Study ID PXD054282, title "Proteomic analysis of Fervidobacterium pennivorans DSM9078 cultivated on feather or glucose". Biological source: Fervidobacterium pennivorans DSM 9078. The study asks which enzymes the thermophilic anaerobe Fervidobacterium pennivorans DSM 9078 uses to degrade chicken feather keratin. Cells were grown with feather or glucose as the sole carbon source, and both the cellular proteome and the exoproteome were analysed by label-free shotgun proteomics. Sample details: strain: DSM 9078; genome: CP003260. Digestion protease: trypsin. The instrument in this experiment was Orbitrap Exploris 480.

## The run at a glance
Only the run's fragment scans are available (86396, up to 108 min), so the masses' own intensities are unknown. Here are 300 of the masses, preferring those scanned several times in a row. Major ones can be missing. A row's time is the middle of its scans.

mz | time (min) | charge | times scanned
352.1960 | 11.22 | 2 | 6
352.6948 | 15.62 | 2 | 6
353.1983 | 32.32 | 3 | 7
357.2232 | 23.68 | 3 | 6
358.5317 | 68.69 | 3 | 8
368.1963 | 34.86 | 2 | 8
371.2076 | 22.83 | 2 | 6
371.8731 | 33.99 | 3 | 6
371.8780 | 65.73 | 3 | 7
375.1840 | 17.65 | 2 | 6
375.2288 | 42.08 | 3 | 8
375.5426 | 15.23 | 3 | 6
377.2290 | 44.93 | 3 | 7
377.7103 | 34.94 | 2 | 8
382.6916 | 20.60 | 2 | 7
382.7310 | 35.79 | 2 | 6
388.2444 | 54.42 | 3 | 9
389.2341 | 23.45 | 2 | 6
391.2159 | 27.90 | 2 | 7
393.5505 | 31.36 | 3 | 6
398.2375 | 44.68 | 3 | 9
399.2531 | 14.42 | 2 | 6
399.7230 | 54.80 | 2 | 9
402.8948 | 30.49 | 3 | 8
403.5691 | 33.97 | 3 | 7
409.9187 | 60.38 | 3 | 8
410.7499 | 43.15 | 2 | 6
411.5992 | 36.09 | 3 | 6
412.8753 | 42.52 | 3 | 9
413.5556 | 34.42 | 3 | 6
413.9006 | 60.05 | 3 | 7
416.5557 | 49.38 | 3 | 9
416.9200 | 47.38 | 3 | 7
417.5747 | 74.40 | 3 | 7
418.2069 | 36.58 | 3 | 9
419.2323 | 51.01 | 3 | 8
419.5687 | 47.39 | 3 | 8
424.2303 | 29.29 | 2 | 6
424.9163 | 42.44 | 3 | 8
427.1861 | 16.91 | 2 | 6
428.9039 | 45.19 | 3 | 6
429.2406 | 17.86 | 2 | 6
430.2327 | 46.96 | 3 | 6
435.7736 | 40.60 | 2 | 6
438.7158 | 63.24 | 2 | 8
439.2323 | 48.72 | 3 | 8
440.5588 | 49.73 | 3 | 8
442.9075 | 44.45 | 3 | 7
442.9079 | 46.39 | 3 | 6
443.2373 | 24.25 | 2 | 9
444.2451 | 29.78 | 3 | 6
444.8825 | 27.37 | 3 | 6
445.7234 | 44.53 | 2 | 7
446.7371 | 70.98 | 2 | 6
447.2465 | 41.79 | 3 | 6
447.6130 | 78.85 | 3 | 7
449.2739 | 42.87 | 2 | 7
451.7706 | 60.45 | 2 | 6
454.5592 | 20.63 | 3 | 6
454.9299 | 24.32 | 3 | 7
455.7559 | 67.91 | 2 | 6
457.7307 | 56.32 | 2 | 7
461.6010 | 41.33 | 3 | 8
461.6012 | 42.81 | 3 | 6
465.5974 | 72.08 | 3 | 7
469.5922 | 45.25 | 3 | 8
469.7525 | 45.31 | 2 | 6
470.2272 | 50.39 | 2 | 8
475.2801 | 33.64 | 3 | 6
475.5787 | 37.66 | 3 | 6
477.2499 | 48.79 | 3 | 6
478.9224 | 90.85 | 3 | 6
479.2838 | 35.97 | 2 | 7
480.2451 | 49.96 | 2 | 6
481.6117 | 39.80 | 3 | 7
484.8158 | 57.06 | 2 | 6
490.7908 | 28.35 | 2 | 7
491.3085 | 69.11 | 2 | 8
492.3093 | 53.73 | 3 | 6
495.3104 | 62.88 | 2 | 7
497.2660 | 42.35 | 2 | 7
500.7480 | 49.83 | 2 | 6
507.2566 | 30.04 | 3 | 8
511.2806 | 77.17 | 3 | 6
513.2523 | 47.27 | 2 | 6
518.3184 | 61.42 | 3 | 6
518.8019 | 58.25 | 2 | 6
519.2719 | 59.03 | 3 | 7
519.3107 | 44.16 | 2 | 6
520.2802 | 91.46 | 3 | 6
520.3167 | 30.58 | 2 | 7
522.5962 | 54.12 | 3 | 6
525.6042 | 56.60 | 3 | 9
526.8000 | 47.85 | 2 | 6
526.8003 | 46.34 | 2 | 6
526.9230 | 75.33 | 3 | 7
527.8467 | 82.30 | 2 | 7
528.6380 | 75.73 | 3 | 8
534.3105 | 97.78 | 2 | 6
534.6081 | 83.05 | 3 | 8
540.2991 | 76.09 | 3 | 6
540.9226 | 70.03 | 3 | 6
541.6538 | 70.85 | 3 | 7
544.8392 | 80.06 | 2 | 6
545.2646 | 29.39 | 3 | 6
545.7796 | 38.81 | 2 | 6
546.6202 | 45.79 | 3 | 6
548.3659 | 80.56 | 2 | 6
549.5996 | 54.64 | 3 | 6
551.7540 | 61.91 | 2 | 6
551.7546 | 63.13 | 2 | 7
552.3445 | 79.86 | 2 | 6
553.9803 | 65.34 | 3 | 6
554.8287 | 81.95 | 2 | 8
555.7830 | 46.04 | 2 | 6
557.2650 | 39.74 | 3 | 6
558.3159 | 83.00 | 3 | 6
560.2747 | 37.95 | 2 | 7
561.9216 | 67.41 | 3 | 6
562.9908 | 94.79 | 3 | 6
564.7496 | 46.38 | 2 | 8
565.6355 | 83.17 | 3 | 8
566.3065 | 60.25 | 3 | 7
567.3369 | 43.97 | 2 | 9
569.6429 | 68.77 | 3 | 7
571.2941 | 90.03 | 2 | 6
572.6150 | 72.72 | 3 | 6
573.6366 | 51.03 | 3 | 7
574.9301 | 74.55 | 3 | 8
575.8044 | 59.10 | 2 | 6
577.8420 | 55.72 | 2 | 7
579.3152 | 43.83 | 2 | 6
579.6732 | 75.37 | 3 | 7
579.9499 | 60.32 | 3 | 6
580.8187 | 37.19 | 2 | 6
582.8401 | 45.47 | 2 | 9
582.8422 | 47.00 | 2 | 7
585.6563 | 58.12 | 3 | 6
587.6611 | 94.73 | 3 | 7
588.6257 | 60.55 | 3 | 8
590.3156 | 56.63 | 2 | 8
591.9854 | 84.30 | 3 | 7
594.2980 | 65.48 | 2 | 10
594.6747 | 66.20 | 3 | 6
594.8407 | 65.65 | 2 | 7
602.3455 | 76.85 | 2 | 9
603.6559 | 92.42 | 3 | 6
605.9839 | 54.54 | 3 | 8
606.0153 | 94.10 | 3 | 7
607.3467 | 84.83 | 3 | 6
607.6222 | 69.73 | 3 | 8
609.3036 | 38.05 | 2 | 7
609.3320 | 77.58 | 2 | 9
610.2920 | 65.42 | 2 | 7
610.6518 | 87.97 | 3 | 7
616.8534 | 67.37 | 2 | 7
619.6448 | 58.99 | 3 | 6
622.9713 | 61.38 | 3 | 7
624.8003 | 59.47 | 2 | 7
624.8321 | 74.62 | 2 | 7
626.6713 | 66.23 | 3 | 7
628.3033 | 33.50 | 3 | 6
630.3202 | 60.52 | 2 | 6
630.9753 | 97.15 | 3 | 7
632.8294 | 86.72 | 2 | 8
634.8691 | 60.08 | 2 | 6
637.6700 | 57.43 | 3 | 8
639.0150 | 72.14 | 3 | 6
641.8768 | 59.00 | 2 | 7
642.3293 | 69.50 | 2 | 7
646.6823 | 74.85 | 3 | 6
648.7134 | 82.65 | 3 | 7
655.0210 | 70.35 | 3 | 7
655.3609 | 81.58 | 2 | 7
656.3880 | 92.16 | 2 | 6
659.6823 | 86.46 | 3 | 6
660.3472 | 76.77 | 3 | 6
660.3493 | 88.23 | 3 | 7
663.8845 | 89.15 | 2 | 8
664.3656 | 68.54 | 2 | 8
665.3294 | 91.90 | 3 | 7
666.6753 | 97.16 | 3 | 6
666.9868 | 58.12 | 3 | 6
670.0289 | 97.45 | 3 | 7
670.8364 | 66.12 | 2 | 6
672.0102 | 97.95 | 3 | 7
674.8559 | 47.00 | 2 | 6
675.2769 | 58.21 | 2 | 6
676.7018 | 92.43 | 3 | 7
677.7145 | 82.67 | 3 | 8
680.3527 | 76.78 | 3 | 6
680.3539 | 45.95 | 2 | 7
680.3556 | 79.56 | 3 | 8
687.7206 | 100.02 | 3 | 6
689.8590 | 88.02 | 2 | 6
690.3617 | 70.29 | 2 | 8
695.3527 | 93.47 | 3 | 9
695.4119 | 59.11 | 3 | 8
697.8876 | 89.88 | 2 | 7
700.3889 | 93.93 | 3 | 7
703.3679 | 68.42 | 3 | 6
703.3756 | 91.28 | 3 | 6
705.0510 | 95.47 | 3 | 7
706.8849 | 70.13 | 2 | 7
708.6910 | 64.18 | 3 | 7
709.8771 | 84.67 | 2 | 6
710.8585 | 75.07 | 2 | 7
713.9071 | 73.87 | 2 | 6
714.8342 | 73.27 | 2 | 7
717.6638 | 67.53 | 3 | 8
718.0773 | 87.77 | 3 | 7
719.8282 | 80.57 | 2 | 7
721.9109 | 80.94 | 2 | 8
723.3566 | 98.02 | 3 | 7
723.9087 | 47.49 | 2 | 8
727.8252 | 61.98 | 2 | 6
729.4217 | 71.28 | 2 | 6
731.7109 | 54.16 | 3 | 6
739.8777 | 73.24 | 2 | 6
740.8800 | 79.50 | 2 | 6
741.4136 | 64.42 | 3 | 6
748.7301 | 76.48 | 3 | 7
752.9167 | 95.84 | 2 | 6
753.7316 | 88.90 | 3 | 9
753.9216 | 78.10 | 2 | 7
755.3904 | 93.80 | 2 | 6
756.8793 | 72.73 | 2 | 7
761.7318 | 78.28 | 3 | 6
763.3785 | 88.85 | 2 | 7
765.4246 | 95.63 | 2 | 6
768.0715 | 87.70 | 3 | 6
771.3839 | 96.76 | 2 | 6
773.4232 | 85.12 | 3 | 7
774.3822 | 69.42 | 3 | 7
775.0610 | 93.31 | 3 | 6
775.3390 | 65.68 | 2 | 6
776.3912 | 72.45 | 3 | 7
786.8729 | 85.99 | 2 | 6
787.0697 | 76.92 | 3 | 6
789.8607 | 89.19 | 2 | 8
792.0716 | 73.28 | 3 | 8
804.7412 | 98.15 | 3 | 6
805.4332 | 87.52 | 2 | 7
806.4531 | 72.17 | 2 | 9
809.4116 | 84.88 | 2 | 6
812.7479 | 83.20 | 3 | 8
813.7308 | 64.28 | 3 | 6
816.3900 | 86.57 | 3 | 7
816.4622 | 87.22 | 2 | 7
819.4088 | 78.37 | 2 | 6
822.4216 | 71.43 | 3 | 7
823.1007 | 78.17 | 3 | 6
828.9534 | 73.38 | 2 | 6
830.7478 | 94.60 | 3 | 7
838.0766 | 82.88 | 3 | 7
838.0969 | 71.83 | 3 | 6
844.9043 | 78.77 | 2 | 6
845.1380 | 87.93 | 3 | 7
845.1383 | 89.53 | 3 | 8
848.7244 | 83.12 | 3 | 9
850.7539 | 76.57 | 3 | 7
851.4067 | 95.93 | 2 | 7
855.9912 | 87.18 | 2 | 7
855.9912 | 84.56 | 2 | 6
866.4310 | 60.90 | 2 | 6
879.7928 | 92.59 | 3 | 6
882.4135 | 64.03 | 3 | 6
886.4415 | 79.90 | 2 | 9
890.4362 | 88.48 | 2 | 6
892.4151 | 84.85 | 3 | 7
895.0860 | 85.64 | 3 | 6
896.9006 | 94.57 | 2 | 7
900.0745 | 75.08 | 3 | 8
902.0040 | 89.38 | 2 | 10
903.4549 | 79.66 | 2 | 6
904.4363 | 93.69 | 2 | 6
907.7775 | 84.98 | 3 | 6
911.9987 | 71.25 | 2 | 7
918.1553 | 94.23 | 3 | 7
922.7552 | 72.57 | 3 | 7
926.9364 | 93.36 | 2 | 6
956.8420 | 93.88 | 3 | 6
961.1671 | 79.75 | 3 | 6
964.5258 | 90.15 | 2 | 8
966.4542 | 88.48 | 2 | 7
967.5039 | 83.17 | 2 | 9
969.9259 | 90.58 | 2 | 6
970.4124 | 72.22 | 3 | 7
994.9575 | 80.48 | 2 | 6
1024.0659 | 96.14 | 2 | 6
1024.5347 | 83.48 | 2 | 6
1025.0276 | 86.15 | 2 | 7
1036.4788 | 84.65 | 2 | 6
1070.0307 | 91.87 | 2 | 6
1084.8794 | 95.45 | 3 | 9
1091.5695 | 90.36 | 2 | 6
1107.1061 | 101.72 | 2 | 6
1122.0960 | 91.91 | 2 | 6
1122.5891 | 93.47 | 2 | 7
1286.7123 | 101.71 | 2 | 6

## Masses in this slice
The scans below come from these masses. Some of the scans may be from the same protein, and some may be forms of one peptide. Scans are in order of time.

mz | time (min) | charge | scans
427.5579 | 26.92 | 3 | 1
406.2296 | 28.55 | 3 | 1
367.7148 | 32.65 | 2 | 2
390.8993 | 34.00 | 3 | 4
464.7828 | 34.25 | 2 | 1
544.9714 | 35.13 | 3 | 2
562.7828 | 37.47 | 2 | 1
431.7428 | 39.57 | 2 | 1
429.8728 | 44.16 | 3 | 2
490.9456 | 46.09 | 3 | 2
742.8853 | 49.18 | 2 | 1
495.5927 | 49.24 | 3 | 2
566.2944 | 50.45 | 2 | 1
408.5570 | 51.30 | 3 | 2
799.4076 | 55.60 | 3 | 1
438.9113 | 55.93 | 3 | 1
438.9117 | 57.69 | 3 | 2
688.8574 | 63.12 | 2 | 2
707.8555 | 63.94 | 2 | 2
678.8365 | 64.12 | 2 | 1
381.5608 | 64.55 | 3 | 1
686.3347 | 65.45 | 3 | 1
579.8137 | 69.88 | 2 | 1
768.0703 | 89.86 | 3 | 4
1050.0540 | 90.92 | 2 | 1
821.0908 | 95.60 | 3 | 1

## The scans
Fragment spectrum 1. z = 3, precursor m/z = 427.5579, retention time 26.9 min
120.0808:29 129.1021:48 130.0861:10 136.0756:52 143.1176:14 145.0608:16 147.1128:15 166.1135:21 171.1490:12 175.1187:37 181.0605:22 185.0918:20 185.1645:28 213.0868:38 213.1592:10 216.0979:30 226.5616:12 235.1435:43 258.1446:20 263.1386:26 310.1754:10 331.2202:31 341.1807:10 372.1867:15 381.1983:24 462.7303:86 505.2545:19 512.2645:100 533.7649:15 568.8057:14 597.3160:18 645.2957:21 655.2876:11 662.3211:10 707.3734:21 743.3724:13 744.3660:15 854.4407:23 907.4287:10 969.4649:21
Peak labels: {"136.0756": "imm(Y)", "145.0608": "b2", "166.1135": "y2 2+", "175.1187": "y1", "185.1645": "internal IV-CO", "213.1592": "internal IV", "235.1435": "internal VY-CO", "258.1446": "b3", "263.1386": "internal VY", "331.2202": "y2", "381.1983": "y6 2+", "462.7303": "y7 2+", "512.2645": "y8 2+", "568.8057": "y9 2+", "597.3160": "y10 2+", "645.2957": "y5-NH3", "662.3211": "y5", "743.3724": "y6-H2O", "744.3660": "y6-NH3", "907.4287": "y7-NH3"}
Peptide: SGIVYVSEDRR
Assignment confidence: 99%

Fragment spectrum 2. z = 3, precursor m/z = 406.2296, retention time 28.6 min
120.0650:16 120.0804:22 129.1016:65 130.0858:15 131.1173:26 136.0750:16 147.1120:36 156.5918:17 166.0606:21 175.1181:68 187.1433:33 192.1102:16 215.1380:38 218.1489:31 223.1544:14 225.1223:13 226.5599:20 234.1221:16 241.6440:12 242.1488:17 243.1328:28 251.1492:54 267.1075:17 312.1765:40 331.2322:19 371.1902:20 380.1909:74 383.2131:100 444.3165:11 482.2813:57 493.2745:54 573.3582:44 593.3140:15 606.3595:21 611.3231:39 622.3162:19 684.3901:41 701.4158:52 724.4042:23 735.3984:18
Peak labels: {"156.5918": "y2 2+", "175.1181": "y1", "192.1102": "y3 2+", "215.1380": "internal EI-CO", "223.1544": "a2", "225.1223": "internal EI-H2O", "241.6440": "y4 2+", "243.1328": "internal EI", "251.1492": "b2", "267.1075": "internal HE", "312.1765": "y2", "380.1909": "b3", "383.2131": "y3", "482.2813": "y4", "493.2745": "b4", "593.3140": "y5-H2O", "606.3595": "b5", "611.3231": "y5", "724.4042": "y6", "735.3984": "b6"}
Peptide: LHEILEVAHR
Assignment confidence: 99%

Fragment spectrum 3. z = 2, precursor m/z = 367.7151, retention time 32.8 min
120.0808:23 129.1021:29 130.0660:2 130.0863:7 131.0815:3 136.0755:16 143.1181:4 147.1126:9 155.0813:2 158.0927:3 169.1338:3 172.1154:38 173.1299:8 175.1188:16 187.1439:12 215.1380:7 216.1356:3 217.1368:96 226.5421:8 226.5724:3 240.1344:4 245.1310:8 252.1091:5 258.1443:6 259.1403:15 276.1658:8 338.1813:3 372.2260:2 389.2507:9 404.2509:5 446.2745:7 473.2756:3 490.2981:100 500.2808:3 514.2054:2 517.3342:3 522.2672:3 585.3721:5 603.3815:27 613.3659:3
Peak labels: {"129.1021": "y1-H2O", "130.0863": "y1-NH3", "147.1126": "y1", "217.1368": "a2", "245.1310": "b2", "473.2756": "y5-NH3", "490.2981": "y5", "585.3721": "y6-H2O", "603.3815": "y6"}
Peptide: MLGTKGK
Assignment confidence: 30%

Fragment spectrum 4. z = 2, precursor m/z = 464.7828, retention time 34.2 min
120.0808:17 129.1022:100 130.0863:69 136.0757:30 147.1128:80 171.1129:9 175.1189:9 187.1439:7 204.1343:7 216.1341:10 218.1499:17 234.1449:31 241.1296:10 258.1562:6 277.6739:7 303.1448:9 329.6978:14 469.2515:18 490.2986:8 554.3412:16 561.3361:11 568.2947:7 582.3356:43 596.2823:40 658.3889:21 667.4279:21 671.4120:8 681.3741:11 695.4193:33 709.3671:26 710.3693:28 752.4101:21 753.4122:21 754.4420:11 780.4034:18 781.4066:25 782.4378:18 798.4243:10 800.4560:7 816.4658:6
Peak labels: {"129.1022": "y1-H2O", "130.0863": "y1-NH3", "147.1128": "y1", "216.1341": "y2-H2O", "234.1449": "y2", "241.1296": "b2-NH3", "258.1562": "b2", "469.2515": "b4", "554.3412": "a5", "582.3356": "b5", "667.4279": "a6", "671.4120": "y6", "695.4193": "b6"}
Peptide: TRPNLLSK
Assignment confidence: 99%

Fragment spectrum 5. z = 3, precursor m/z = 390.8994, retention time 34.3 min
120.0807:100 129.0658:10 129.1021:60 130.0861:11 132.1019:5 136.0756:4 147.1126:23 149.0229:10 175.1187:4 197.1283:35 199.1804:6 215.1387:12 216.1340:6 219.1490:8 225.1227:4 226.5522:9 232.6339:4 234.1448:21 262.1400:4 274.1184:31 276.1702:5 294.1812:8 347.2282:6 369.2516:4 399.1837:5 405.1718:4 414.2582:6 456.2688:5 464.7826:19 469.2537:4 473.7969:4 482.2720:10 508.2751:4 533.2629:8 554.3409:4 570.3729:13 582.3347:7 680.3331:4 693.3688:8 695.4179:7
Peak labels: {"129.1021": "y1-H2O", "130.0861": "y1-NH3", "147.1126": "y1", "215.1387": "a2", "216.1340": "y2-H2O", "225.1227": "b2-H2O", "234.1448": "y2", "347.2282": "y3", "414.2582": "y7 2+", "456.2688": "y8-NH3 2+", "464.7826": "y8 2+", "469.2537": "internal TRPN", "482.2720": "b4-H2O", "693.3688": "b6-H2O"}
Peptide: EITRPNLLSK
Assignment confidence: 99%

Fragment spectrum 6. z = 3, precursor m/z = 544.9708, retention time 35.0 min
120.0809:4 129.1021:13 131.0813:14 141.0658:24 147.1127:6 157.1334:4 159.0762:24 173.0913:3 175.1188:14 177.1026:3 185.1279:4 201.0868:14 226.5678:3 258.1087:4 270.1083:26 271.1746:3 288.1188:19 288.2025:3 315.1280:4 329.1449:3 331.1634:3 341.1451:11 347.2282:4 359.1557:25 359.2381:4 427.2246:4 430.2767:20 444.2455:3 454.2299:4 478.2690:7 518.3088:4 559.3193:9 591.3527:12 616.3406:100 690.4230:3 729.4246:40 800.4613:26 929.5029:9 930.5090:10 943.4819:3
Peak labels: {"129.1021": "b2 2+", "147.1127": "y1", "347.2282": "y3", "478.2690": "y4", "591.3527": "y5", "690.4230": "y6", "943.4819": "b8"}
Peptide: KKEISENNVIMSIK
Assignment confidence: 90%
Probable co-eluting peptide: GTEAIGEAAIR (2+), giving b2 159.0762, y1 175.1188, b3 288.1188, y2 288.2025, b4 359.1557, y3 359.2381, y4 430.2767, y5 559.3193, y6 616.3406, y7 729.4246, y8 800.4613, y9 929.5029

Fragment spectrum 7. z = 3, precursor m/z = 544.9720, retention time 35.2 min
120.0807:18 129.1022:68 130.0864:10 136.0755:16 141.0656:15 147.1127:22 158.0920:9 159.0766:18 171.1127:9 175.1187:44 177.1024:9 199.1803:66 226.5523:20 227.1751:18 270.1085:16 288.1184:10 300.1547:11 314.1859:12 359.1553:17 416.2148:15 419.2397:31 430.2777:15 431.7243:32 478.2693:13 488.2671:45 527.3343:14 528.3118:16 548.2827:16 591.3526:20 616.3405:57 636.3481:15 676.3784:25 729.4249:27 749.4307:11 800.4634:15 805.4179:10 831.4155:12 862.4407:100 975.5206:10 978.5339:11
The same precursor as scan 6 and at about the same time. Shared peaks include scan 6's b2 2+, y1, y4 and y5.
Peak labels: {"129.1022": "b2 2+", "130.0864": "y1-NH3", "147.1127": "y1", "478.2693": "y4", "591.3526": "y5"}
Peptide: KKEISENNVIMSIK
Assignment confidence: 90%
Probable co-eluting peptide: GTEAIGEAAIR (2+), giving b2 159.0766, y1 175.1187, b3 288.1184, b4 359.1553, y4 430.2777, y6 616.3405, y7 729.4249, y8 800.4634

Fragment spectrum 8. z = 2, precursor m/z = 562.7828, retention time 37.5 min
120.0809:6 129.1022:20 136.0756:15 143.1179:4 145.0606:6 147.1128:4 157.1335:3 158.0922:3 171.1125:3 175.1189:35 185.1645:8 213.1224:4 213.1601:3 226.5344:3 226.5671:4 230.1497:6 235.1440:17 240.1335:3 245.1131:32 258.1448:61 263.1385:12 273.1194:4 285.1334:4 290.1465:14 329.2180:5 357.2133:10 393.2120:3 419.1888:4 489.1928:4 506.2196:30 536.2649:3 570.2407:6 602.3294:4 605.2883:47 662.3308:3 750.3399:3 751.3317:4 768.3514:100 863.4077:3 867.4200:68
Against scan 1, the neutral mass is about 156.10 Da lighter. The peaks in common include that scan's b2, b3 and y1. Shifted by that mass: that scan's y5 to 506.2196 (y4 here).
Peak labels: {"136.0756": "imm(Y)", "143.1179": "internal GI-CO", "145.0606": "b2", "158.0922": "y1-NH3", "171.1125": "internal GI", "175.1189": "y1", "185.1645": "internal IV-CO", "213.1601": "internal IV", "230.1497": "a3", "235.1440": "internal VY-CO", "240.1335": "b3-H2O", "258.1448": "b3", "263.1385": "internal VY", "273.1194": "y2-NH3", "290.1465": "y2", "329.2180": "a4", "357.2133": "b4", "419.1888": "y3", "489.1928": "y4-NH3", "506.2196": "y4", "605.2883": "y5", "750.3399": "y6-H2O", "751.3317": "y6-NH3", "768.3514": "y6", "867.4200": "y7"}
Peptide: SGIVYVSEDR
Assignment confidence: 99%

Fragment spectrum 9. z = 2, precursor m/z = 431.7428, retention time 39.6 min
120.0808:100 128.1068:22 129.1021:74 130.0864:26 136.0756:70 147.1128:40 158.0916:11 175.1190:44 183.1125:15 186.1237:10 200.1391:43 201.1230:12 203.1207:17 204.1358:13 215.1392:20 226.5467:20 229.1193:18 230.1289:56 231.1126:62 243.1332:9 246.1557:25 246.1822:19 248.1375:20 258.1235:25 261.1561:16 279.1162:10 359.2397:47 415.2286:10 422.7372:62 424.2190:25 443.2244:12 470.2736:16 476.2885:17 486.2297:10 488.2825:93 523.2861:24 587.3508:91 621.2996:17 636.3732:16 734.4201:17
Peak labels: {"120.0808": "imm(F)", "158.0916": "y1-NH3", "175.1190": "y1", "201.1230": "internal VE-CO", "215.1392": "internal EI-CO", "229.1193": "internal VE", "243.1332": "internal EI", "246.1557": "y2", "248.1375": "a2", "258.1235": "b2-H2O", "359.2397": "y3", "422.7372": "prec-H2O 2+", "470.2736": "y4-H2O", "486.2297": "b4-H2O", "488.2825": "y4", "587.3508": "y5", "734.4201": "y6"}
Peptide: QFVEIAR
Assignment confidence: 99%

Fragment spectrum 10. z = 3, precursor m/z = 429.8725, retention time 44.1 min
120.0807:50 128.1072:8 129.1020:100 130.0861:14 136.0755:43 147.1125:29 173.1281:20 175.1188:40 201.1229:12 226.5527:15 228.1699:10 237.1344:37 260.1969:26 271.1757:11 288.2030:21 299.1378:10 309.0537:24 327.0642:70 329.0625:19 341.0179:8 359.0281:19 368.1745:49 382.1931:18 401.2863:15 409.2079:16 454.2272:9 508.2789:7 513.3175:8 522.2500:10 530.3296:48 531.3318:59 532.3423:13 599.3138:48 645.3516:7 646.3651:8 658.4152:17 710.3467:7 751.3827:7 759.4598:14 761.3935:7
Peak labels: {"120.0807": "imm(F)", "237.1344": "b2", "368.1745": "b3", "409.2079": "y3", "508.2789": "y4", "522.2500": "b5"}
Peptide: VHMPGEEVKDF
Assignment confidence: 99%

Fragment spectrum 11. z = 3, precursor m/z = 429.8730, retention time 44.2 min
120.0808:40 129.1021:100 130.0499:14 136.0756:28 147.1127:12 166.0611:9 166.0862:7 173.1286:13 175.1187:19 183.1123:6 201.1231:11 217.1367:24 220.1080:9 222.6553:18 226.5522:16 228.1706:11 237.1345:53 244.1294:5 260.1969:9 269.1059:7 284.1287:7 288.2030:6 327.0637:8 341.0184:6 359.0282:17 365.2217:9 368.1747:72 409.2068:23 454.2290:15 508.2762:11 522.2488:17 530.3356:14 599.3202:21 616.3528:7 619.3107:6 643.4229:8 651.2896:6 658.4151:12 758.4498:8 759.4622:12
The same precursor as scan 10 and at about the same time. Recurring here: scan 10's b2, b3, b5, y3 and y4.
Peak labels: {"120.0808": "imm(F)", "166.0862": "y1", "237.1345": "b2", "368.1747": "b3", "409.2068": "y3", "508.2762": "y4", "522.2488": "b5", "619.3107": "y5-H2O", "651.2896": "b6"}
Peptide: VHMPGEEVKDF
Assignment confidence: 99%

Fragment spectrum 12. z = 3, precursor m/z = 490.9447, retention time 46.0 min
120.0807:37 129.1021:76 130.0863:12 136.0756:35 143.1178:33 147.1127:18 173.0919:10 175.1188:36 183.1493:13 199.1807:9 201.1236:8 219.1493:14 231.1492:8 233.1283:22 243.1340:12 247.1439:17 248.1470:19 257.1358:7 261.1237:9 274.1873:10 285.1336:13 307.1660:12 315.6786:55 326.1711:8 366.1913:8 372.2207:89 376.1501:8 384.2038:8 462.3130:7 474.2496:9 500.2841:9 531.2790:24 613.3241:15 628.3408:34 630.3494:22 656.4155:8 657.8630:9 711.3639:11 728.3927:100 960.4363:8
Peak labels: {"175.1188": "y1", "243.1340": "internal LE", "307.1660": "y5-NH3 2+", "315.6786": "y5 2+", "326.1711": "internal DIP", "372.2207": "y6 2+", "500.2841": "b4", "613.3241": "y5-NH3", "630.3494": "y5", "657.8630": "y11 2+", "711.3639": "b6-NH3", "728.3927": "b6"}
Peptide: RLETLDIPAMRR
Assignment confidence: 90%

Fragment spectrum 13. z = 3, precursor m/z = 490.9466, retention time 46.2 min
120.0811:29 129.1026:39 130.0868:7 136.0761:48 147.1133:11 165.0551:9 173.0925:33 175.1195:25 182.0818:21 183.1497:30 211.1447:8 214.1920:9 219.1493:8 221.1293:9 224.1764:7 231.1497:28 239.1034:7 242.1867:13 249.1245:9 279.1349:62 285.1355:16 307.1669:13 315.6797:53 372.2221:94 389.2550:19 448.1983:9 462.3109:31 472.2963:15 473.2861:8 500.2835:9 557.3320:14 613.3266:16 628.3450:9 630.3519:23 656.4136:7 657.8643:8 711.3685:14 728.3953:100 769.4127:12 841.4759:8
Same precursor as scan 12 and at about the same time. Shared peaks include scan 12's b4, b6, y1, y5, y5 2+, y6 2+ and y11 2+.
Peak labels: {"175.1195": "y1", "183.1497": "internal IP-CO", "211.1447": "internal IP", "307.1669": "y5-NH3 2+", "315.6797": "y5 2+", "372.2221": "y6 2+", "500.2835": "b4", "613.3266": "y5-NH3", "630.3519": "y5", "657.8643": "y11 2+", "711.3685": "b6-NH3", "728.3953": "b6", "841.4759": "b7"}
Peptide: RLETLDIPAMRR
Assignment confidence: 90%

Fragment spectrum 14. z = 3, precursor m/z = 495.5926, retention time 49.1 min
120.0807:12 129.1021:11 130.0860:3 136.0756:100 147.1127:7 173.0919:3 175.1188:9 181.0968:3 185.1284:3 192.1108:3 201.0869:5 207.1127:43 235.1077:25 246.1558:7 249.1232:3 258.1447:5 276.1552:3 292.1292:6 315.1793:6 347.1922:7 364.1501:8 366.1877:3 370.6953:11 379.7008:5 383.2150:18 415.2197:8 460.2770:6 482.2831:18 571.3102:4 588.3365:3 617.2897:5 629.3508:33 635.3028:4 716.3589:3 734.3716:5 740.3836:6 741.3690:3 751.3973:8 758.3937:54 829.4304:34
Peak labels: {"120.0807": "imm(F)", "129.1021": "y1-H2O", "130.0860": "y1-NH3", "136.0756": "imm(Y)", "147.1127": "y1", "258.1447": "b2", "276.1552": "y2", "347.1922": "y3", "460.2770": "y4", "571.3102": "y5-NH3", "588.3365": "y5", "617.2897": "b5-H2O", "635.3028": "b5", "716.3589": "b6-H2O", "734.3716": "b6", "751.3973": "y6"}
Peptide: KEEFTVYQIAEK
Assignment confidence: 99%

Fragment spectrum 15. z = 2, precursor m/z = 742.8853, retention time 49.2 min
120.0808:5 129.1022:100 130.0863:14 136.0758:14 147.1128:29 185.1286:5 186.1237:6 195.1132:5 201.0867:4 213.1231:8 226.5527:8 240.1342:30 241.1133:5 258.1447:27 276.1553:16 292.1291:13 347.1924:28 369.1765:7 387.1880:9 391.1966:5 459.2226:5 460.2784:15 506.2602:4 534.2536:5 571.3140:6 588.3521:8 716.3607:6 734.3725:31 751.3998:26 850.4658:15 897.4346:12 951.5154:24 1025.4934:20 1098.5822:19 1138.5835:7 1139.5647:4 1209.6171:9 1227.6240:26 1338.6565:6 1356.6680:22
The same neutral mass as scan 14, at another charge and at about the same time. Recurring here: scan 14's b2, b6, y1, y2, y3, y4 and y6.
Peak labels: {"120.0808": "imm(F)", "129.1022": "y1-H2O", "130.0863": "y1-NH3", "136.0758": "imm(Y)", "147.1128": "y1", "185.1286": "internal IA", "201.0867": "internal AE", "240.1342": "b2-H2O", "258.1447": "b2", "276.1553": "y2", "292.1291": "internal YQ", "347.1924": "y3", "369.1765": "b3-H2O", "387.1880": "b3", "391.1966": "internal VYQ", "460.2784": "y4", "506.2602": "a4", "534.2536": "b4", "571.3140": "y5-NH3", "716.3607": "b6-H2O", "734.3725": "b6", "751.3998": "y6", "850.4658": "y7", "897.4346": "b7", "951.5154": "y8", "1025.4934": "b8", "1098.5822": "y9", "1138.5835": "b9", "1209.6171": "b10", "1227.6240": "y10", "1338.6565": "b11", "1356.6680": "y11"}
Peptide: KEEFTVYQIAEK
Assignment confidence: 99%

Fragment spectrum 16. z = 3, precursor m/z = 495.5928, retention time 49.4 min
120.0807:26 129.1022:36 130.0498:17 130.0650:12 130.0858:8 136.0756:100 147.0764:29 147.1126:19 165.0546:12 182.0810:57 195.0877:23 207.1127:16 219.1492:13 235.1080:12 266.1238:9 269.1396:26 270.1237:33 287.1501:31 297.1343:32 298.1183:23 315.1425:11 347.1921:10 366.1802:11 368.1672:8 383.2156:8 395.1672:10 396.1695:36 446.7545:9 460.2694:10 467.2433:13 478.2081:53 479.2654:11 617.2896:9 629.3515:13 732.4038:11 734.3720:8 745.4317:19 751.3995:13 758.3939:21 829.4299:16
Same neutral mass as scan 15, in a different charge state and at about the same time. The peaks in common include that scan's b6, y1, y3 and y6.
Peak labels: {"120.0807": "imm(F)", "129.1022": "y1-H2O", "130.0858": "y1-NH3", "136.0756": "imm(Y)", "147.1126": "y1", "347.1921": "y3", "617.2896": "b5-H2O", "734.3720": "b6", "751.3995": "y6"}
Peptide: KEEFTVYQIAEK
Assignment confidence: 90%

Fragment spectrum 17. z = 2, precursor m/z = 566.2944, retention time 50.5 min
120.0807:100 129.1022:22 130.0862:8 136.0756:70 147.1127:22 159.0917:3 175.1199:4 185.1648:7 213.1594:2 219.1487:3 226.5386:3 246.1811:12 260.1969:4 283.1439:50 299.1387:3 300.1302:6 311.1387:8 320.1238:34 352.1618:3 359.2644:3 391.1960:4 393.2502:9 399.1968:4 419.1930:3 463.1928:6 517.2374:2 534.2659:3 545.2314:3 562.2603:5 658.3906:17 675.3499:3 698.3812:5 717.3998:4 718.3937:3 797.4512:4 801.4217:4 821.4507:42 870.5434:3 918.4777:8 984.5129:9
Peak labels: {"120.0807": "imm(F)", "129.1022": "y1-H2O", "130.0862": "y1-NH3", "136.0756": "imm(Y)", "147.1127": "y1", "185.1648": "internal VL-CO", "213.1594": "internal VL", "260.1969": "y2", "283.1439": "a2", "300.1302": "internal GNQ", "311.1387": "b2", "359.2644": "y3", "399.1968": "internal GNQV", "463.1928": "internal YGNQ", "658.3906": "y6", "821.4507": "y7", "984.5129": "y8"}
Peptide: FYYGNQVLK
Assignment confidence: 99%

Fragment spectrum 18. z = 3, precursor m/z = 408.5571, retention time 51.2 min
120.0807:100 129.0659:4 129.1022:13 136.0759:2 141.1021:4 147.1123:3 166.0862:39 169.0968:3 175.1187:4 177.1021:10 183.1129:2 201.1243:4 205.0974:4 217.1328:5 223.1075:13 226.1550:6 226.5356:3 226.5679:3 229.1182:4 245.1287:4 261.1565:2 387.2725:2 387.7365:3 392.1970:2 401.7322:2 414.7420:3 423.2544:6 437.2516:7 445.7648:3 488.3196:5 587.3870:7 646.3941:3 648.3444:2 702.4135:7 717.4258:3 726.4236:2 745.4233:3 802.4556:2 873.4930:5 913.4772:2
Peak labels: none made
Peptide: unassigned

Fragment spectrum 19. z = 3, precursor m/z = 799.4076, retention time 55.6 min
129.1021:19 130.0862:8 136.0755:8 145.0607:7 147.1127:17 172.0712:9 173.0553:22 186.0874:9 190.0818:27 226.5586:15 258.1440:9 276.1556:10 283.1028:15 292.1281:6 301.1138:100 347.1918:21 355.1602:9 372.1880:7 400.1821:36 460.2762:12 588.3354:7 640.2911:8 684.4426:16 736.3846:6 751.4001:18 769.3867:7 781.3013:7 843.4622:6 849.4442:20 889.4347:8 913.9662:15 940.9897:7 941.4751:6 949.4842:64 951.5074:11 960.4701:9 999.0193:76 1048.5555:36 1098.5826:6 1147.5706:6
Relative to scan 16, the neutral mass is about 911.44 Da heavier. Shared peaks include that scan's y1, y3 and y6.
Peak labels: {"129.1021": "y1-H2O", "130.0862": "y1-NH3", "136.0755": "imm(Y)", "145.0607": "a2", "147.1127": "y1", "173.0553": "b2", "186.0874": "internal GQ", "258.1440": "y2-H2O", "276.1556": "y2", "283.1028": "b3-H2O", "292.1281": "internal YQ", "301.1138": "b3", "347.1918": "y3", "372.1880": "a4", "400.1821": "b4", "460.2762": "y4", "588.3354": "y5", "751.4001": "y6", "849.4442": "y14 2+", "913.9662": "y15 2+", "949.4842": "y16 2+", "951.5074": "y8", "999.0193": "y17 2+", "1048.5555": "y18 2+", "1098.5826": "y9"}
Peptide: DGQVVAEGRKEEFTVYQIAEK
Assignment confidence: 99%

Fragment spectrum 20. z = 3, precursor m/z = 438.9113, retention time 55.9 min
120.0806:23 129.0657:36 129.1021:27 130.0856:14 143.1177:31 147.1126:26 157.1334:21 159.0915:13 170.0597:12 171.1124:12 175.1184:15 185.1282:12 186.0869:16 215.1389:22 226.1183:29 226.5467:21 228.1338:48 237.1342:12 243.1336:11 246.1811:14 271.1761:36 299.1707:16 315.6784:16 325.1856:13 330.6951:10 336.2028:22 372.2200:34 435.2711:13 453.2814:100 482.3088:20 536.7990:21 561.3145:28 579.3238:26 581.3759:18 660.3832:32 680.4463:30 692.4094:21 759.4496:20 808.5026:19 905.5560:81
Against scan 12, this peptide measures about 156.10 Da lighter. The peaks in common include that scan's y1, y5 2+ and y6 2+.
Peak labels: {"175.1184": "y1", "215.1389": "a2", "243.1336": "b2", "315.6784": "y5 2+", "372.2200": "y6 2+", "536.7990": "y9 2+"}
Peptide: LETLDIPAMRR
Assignment confidence: 90%
Probable co-eluting peptide: AGGIIPQVVHVVK (3+), giving b2 129.0657, y1 147.1126, b3 186.0869, y2 246.1811, b4 299.1707, y4 482.3088, y5 581.3759, y6 680.4463, y7 808.5026, y8 905.5560

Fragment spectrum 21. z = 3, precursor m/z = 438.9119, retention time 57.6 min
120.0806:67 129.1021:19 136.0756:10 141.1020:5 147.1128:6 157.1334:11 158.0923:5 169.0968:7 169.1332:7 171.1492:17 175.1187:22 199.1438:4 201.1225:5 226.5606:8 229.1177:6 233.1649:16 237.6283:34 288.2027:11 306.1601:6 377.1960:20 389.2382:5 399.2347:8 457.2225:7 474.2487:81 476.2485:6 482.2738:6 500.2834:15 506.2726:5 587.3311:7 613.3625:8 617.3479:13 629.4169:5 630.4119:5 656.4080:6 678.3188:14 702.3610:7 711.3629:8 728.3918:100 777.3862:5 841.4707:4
Relative to scan 12, this peptide measures about 156.10 Da lighter. Recurring here: scan 12's b4, b6 and y1. Shifted by that mass, divided by the ion's charge: scan 12's y5 to 474.2487 (y4 here), y5 2+ to 237.6283 (y4 2+ here).
Peak labels: {"141.1020": "internal PA-CO", "158.0923": "y1-NH3", "169.0968": "internal PA", "175.1187": "y1", "229.1177": "y4-NH3 2+", "237.6283": "y4 2+", "306.1601": "y2", "377.1960": "y3", "399.2347": "b3", "457.2225": "y4-NH3", "474.2487": "y4", "482.2738": "b4-H2O", "500.2834": "b4", "587.3311": "y5", "613.3625": "b5", "702.3610": "y6", "711.3629": "b6-NH3", "728.3918": "b6", "841.4707": "b7"}
Peptide: RLETLDIPAMR
Assignment confidence: 99%

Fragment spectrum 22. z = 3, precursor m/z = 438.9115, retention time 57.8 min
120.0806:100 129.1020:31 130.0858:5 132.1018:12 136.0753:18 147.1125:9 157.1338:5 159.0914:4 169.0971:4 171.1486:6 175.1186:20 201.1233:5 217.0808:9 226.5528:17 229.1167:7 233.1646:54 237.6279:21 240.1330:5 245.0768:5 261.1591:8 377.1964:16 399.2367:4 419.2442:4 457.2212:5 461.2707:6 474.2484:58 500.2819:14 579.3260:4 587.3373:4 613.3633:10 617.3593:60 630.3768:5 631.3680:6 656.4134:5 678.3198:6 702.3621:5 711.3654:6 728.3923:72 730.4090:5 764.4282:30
The same precursor as scan 21 and at about the same time. The peaks in common include that scan's b5, b6, y1, y3, y4, y4 2+, y5 and y6.
Peak labels: {"175.1186": "y1", "229.1167": "y4-NH3 2+", "237.6279": "y4 2+", "377.1964": "y3", "399.2367": "b3", "457.2212": "y4-NH3", "474.2484": "y4", "500.2819": "b4", "587.3373": "y5", "613.3633": "b5", "702.3621": "y6", "711.3654": "b6-NH3", "728.3923": "b6"}
Peptide: RLETLDIPAMR
Assignment confidence: 99%

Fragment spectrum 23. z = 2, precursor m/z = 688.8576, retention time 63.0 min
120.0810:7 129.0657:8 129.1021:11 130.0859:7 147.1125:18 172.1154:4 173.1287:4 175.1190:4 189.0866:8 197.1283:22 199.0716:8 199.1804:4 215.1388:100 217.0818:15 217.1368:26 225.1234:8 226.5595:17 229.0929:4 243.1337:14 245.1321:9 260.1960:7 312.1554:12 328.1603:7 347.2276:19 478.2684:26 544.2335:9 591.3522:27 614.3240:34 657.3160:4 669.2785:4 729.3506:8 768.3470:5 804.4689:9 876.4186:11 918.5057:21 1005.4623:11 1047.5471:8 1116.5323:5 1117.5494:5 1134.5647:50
Against scan 6, the neutral mass is about 256.19 Da lighter. Recurring here: that scan's y1, y3, y4 and y5.
Peak labels: {"129.1021": "y1-H2O", "130.0859": "y1-NH3", "147.1125": "y1", "189.0866": "internal SE-CO", "199.0716": "internal SE-H2O", "215.1388": "a2", "217.0818": "internal SE", "225.1234": "b2-H2O", "229.0929": "internal NN", "243.1337": "b2", "260.1960": "y2", "312.1554": "b3-H2O", "328.1603": "internal NNV", "347.2276": "y3", "478.2684": "y4", "591.3522": "y5", "669.2785": "b6-H2O", "768.3470": "b7-H2O", "804.4689": "y7", "918.5057": "y8", "1047.5471": "y9", "1117.5494": "y10-NH3"}
Peptide: EISENNVIMSIK
Assignment confidence: 99%
Probable co-eluting peptide: MLEEFDPEAAAR (2+), giving y1 175.1190, b2 245.1321, y6 614.3240, y7 729.3506, y8 876.4186, y9 1005.4623

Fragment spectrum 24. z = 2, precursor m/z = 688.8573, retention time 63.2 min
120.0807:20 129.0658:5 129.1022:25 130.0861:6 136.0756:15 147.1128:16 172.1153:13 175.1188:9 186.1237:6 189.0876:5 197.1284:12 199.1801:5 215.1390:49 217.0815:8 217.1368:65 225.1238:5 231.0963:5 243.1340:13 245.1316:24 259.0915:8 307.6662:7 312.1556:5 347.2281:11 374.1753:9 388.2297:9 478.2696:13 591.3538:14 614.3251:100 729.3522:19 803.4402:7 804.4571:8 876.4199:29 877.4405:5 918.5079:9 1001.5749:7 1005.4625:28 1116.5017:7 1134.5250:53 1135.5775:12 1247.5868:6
The same precursor as scan 23 and at about the same time. Recurring here: that scan's b2, y1, y3, y4, y5, y7 and y8.
Peak labels: {"129.1022": "y1-H2O", "130.0861": "y1-NH3", "147.1128": "y1", "215.1390": "a2", "225.1238": "b2-H2O", "243.1340": "b2", "312.1556": "b3-H2O", "347.2281": "y3", "478.2696": "y4", "591.3538": "y5", "804.4571": "y7", "918.5079": "y8"}
Peptide: EISENNVIMSIK
Assignment confidence: 99%
Probable co-eluting peptide: MLEEFDPEAAAR (2+), giving y1 175.1188, b2 245.1316, b3 374.1753, y4 388.2297, y6 614.3251, y7 729.3522, y8 876.4199, y9 1005.4625, y11 1247.5868

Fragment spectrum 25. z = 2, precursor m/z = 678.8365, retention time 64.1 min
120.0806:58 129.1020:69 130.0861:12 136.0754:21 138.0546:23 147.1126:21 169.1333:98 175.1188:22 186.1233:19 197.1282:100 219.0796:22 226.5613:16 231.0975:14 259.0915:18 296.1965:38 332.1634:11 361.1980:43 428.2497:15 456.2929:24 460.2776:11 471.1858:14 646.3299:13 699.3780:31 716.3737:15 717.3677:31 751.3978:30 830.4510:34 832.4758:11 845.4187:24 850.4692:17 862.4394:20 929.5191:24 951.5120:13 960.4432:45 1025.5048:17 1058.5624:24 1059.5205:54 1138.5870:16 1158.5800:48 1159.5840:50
Compared with scan 14, this peptide measures about 128.10 Da lighter. The peaks in common include that scan's y1, y4 and y6.
Peak labels: {"120.0806": "imm(F)", "129.1020": "y1-H2O", "130.0861": "y1-NH3", "136.0754": "imm(Y)", "147.1126": "y1", "231.0975": "a2", "259.0915": "b2", "460.2776": "y4", "751.3978": "y6", "850.4692": "y7", "951.5120": "y8"}
Peptide: EEFTVYQIAEK
Assignment confidence: 99%

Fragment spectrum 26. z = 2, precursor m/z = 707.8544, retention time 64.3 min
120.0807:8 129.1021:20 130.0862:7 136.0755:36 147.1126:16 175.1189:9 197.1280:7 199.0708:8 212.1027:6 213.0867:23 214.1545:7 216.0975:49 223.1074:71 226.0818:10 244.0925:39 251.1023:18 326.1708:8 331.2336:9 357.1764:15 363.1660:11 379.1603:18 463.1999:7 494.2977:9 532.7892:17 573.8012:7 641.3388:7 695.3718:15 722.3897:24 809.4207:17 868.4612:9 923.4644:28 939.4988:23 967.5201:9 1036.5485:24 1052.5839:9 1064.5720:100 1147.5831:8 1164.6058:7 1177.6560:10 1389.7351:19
Peak labels: {"129.1021": "y1-H2O", "130.0862": "y1-NH3", "136.0755": "imm(Y)", "147.1126": "y1", "223.1074": "a2", "251.1023": "b2", "331.2336": "y3", "379.1603": "b3", "463.1999": "internal PMYA", "494.2977": "y4", "573.8012": "y10-H2O 2+", "722.3897": "y6", "809.4207": "y7", "923.4644": "y8", "1036.5485": "y9", "1147.5831": "y10-NH3", "1164.6058": "y10"}
Peptide: SYQLNSPMYALK
Assignment confidence: 99%

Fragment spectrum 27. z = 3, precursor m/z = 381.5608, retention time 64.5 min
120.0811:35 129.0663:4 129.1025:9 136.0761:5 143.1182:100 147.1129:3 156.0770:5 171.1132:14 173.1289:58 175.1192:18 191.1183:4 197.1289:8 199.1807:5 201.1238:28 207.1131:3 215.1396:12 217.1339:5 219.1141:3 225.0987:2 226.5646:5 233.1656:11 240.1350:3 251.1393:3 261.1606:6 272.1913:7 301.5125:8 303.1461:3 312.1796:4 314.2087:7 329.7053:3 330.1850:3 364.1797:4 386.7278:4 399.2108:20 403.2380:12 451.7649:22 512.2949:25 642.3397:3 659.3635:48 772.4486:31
Peak labels: {"120.0811": "imm(F)", "143.1182": "a2", "171.1132": "b2", "173.1289": "internal IS-CO", "175.1192": "y1", "201.1238": "internal IS", "225.0987": "internal SH", "233.1656": "internal IF-CO", "240.1350": "b3-H2O", "261.1606": "internal IF", "312.1796": "y2", "314.2087": "internal ISI", "330.1850": "y5 2+", "386.7278": "y6 2+", "399.2108": "y3", "512.2949": "y4", "642.3397": "y5-NH3", "659.3635": "y5", "772.4486": "y6"}
Peptide: GISIIFISHR
Assignment confidence: 99%

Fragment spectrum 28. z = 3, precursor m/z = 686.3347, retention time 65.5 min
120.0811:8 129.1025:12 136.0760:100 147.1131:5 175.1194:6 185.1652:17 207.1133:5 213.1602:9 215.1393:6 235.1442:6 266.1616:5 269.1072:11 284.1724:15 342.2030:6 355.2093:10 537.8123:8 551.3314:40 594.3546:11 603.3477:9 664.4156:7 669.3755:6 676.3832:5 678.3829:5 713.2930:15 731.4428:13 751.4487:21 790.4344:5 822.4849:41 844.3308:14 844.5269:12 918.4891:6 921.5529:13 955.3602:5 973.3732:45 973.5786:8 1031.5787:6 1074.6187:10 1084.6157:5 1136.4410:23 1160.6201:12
Peak labels: {"129.1025": "y1-H2O", "136.0760": "imm(Y)", "147.1131": "y1", "266.1616": "y2-H2O", "269.1072": "b2", "284.1724": "y2", "355.2093": "y3", "551.3314": "y5", "664.4156": "y6", "713.2930": "b6", "751.4487": "y7", "822.4849": "y8", "844.3308": "b7", "921.5529": "y9", "955.3602": "b8-H2O", "973.3732": "b8", "1084.6157": "y10", "1136.4410": "b9"}
Peptide: MHSIDEMEYVASLPVAHK
Assignment confidence: 99%
Probable co-eluting peptide: VIEIQNSISELK (2+), giving b2 213.1602, b3 342.2030, y7 790.4344, y8 918.4891, y9 1031.5787, y10 1160.6201

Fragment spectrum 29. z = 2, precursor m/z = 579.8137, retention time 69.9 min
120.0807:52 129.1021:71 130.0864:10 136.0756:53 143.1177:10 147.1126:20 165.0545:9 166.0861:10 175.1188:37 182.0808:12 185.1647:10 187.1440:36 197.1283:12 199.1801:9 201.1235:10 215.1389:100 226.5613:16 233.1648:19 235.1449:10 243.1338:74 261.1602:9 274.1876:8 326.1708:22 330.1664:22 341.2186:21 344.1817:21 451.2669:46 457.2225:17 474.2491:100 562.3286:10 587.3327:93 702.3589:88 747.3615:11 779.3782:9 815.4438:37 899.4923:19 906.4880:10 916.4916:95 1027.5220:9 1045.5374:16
Against scan 22, this peptide measures about 156.10 Da lighter. Shared peaks include that scan's y1, y4, y5 and y6. Moved by the same mass: scan 22's b3 to 243.1338 (b2 here), b4 to 344.1817 (b3 here).
Peak labels: {"175.1188": "y1", "215.1389": "a2", "243.1338": "b2", "326.1708": "b3-H2O", "330.1664": "internal TLD", "344.1817": "b3", "457.2225": "y4-NH3", "474.2491": "y4", "587.3327": "y5", "702.3589": "y6", "815.4438": "y7", "916.4916": "y8", "1027.5220": "y9-H2O", "1045.5374": "y9"}
Peptide: LETLDIPAMR
Assignment confidence: 99%

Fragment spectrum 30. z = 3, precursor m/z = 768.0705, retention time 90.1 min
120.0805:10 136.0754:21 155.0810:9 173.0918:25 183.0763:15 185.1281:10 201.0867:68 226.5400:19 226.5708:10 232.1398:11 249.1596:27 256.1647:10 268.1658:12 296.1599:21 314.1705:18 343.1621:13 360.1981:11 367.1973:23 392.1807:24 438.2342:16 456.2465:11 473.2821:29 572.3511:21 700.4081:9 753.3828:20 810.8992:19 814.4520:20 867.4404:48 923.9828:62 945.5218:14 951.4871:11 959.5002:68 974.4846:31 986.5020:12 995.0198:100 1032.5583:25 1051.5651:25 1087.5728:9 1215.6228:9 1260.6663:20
Peak labels: none made
Peptide: none found
A peptide near this m/z would explain some peaks: QAIAALIDRDFIC(+57.02)NQVLQGR (3+), giving y2 232.1398, y3 360.1981, y4 473.2821, y5 572.3511, y6 700.4081, y7 814.4520, y8 974.4846, y9 1087.5728

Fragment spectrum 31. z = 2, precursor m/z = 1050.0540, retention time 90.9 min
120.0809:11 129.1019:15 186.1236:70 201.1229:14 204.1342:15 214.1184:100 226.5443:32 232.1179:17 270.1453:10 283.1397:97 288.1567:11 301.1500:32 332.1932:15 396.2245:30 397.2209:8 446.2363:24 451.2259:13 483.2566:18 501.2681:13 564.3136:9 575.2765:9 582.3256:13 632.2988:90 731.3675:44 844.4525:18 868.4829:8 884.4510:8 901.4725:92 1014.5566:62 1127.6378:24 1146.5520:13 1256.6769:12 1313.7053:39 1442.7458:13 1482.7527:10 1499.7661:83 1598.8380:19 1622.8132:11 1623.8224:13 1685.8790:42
Peak labels: {"129.1019": "y1-H2O", "186.1236": "a2", "201.1229": "internal SI", "204.1342": "y2", "214.1184": "b2", "270.1453": "internal SIS-H2O", "283.1397": "b3-H2O", "288.1567": "internal SIS", "301.1500": "b3", "332.1932": "y4", "396.2245": "b4-H2O", "446.2363": "y5", "483.2566": "b5-H2O", "501.2681": "b5", "575.2765": "y6", "582.3256": "b6-H2O", "632.2988": "y7", "731.3675": "y8", "844.4525": "y9", "884.4510": "y10-NH3", "901.4725": "y10", "1014.5566": "y11", "1127.6378": "y12", "1256.6769": "y13", "1313.7053": "y14", "1442.7458": "y15", "1482.7527": "y16-NH3", "1499.7661": "y16", "1598.8380": "y17", "1685.8790": "y18"}
Peptide: NVSISVGEGEILGLVGENGAGK
Assignment confidence: 99%

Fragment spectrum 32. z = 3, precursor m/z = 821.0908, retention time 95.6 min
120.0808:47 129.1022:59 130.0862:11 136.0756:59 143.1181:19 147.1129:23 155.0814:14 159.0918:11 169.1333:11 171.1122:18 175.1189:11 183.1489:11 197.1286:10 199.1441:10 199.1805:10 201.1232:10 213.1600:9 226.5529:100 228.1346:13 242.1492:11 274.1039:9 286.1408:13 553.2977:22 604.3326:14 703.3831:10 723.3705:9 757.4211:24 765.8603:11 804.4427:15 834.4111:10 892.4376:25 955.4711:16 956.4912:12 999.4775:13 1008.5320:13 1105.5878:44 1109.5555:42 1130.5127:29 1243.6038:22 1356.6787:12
Peak labels: {"120.0808": "imm(F)", "129.1022": "y1-H2O", "130.0862": "y1-NH3", "143.1181": "a2", "147.1129": "y1", "171.1122": "b2", "228.1346": "b3", "553.2977": "y10 2+", "604.3326": "y5", "723.3705": "b7", "804.4427": "y7", "999.4775": "b9", "1008.5320": "y9", "1105.5878": "y10", "1130.5127": "b10", "1243.6038": "b11", "1356.6787": "b12"}
Peptide: GIGMVHQEFMLLPGFTVTENIK
Assignment confidence: 99%

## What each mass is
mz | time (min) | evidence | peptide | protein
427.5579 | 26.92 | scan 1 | SGIVYVSEDRR | Monosaccharide ABC transporter ATP-binding protein, CUT2 family (H9UE06)
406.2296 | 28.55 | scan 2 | LHEILEVAHR | Monosaccharide ABC transporter ATP-binding protein, CUT2 family (H9UE06)
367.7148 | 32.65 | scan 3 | MLGTKGK (only a guess) | Monosaccharide ABC transporter ATP-binding protein, CUT2 family (H9UE06), if the peptide is right
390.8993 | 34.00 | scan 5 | EITRPNLLSK | Monosaccharide ABC transporter ATP-binding protein, CUT2 family (H9UE06)
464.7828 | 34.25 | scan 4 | TRPNLLSK | Monosaccharide ABC transporter ATP-binding protein, CUT2 family (H9UE06)
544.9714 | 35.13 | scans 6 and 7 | KKEISENNVIMSIK | Monosaccharide ABC transporter ATP-binding protein, CUT2 family (H9UE06)
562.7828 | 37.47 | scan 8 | SGIVYVSEDR | Monosaccharide ABC transporter ATP-binding protein, CUT2 family (H9UE06)
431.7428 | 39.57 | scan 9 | QFVEIAR | Monosaccharide ABC transporter ATP-binding protein, CUT2 family (H9UE06)
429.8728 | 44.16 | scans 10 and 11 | VHMPGEEVKDF | Monosaccharide ABC transporter ATP-binding protein, CUT2 family (H9UE06)
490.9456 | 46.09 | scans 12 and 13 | RLETLDIPAMRR | Monosaccharide ABC transporter ATP-binding protein, CUT2 family (H9UE06)
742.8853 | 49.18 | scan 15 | KEEFTVYQIAEK | Monosaccharide ABC transporter ATP-binding protein, CUT2 family (H9UE06)
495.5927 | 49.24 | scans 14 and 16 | KEEFTVYQIAEK | Monosaccharide ABC transporter ATP-binding protein, CUT2 family (H9UE06)
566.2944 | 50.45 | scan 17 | FYYGNQVLK | Monosaccharide ABC transporter ATP-binding protein, CUT2 family (H9UE06)
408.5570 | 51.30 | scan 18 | unlabelled | -
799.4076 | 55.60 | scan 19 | DGQVVAEGRKEEFTVYQIAEK | Monosaccharide ABC transporter ATP-binding protein, CUT2 family (H9UE06)
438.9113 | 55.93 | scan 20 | LETLDIPAMRR | Monosaccharide ABC transporter ATP-binding protein, CUT2 family (H9UE06)
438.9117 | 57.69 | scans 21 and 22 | RLETLDIPAMR | Monosaccharide ABC transporter ATP-binding protein, CUT2 family (H9UE06)
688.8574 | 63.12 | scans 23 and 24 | EISENNVIMSIK | Monosaccharide ABC transporter ATP-binding protein, CUT2 family (H9UE06)
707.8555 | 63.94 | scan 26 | SYQLNSPMYALK | Monosaccharide ABC transporter ATP-binding protein, CUT2 family (H9UE06)
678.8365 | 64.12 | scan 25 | EEFTVYQIAEK | Monosaccharide ABC transporter ATP-binding protein, CUT2 family (H9UE06)
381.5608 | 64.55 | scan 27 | GISIIFISHR | Monosaccharide ABC transporter ATP-binding protein, CUT2 family (H9UE06)
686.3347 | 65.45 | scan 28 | MHSIDEMEYVASLPVAHK | Monosaccharide ABC transporter ATP-binding protein, CUT2 family (H9UE06)
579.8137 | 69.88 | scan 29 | LETLDIPAMR | Monosaccharide ABC transporter ATP-binding protein, CUT2 family (H9UE06)
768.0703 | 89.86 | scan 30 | unlabelled | -
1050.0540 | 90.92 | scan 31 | NVSISVGEGEILGLVGENGAGK | Monosaccharide ABC transporter ATP-binding protein, CUT2 family (H9UE06)
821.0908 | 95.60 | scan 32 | GIGMVHQEFMLLPGFTVTENIK | Monosaccharide ABC transporter ATP-binding protein, CUT2 family (H9UE06)

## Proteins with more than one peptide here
- Scans 1, 2, 4, 5, 6, 7, 8, 9, 10, 11, 12, 13, 14, 15, 16, 17, 19, 20, 21, 22, 23, 24, 25, 26, 27, 28, 29, 31 and 32: 22 peptides of Monosaccharide ABC transporter ATP-binding protein, CUT2 family (Ferpe_1691, H9UE06). These scans cover residues 13-43, 85-106, 110-119, 127-138, 149-173, 211-230, 236-256, 271-284, 288-298 and 341-363 of its 534 residues. Scan 3 may belong here too.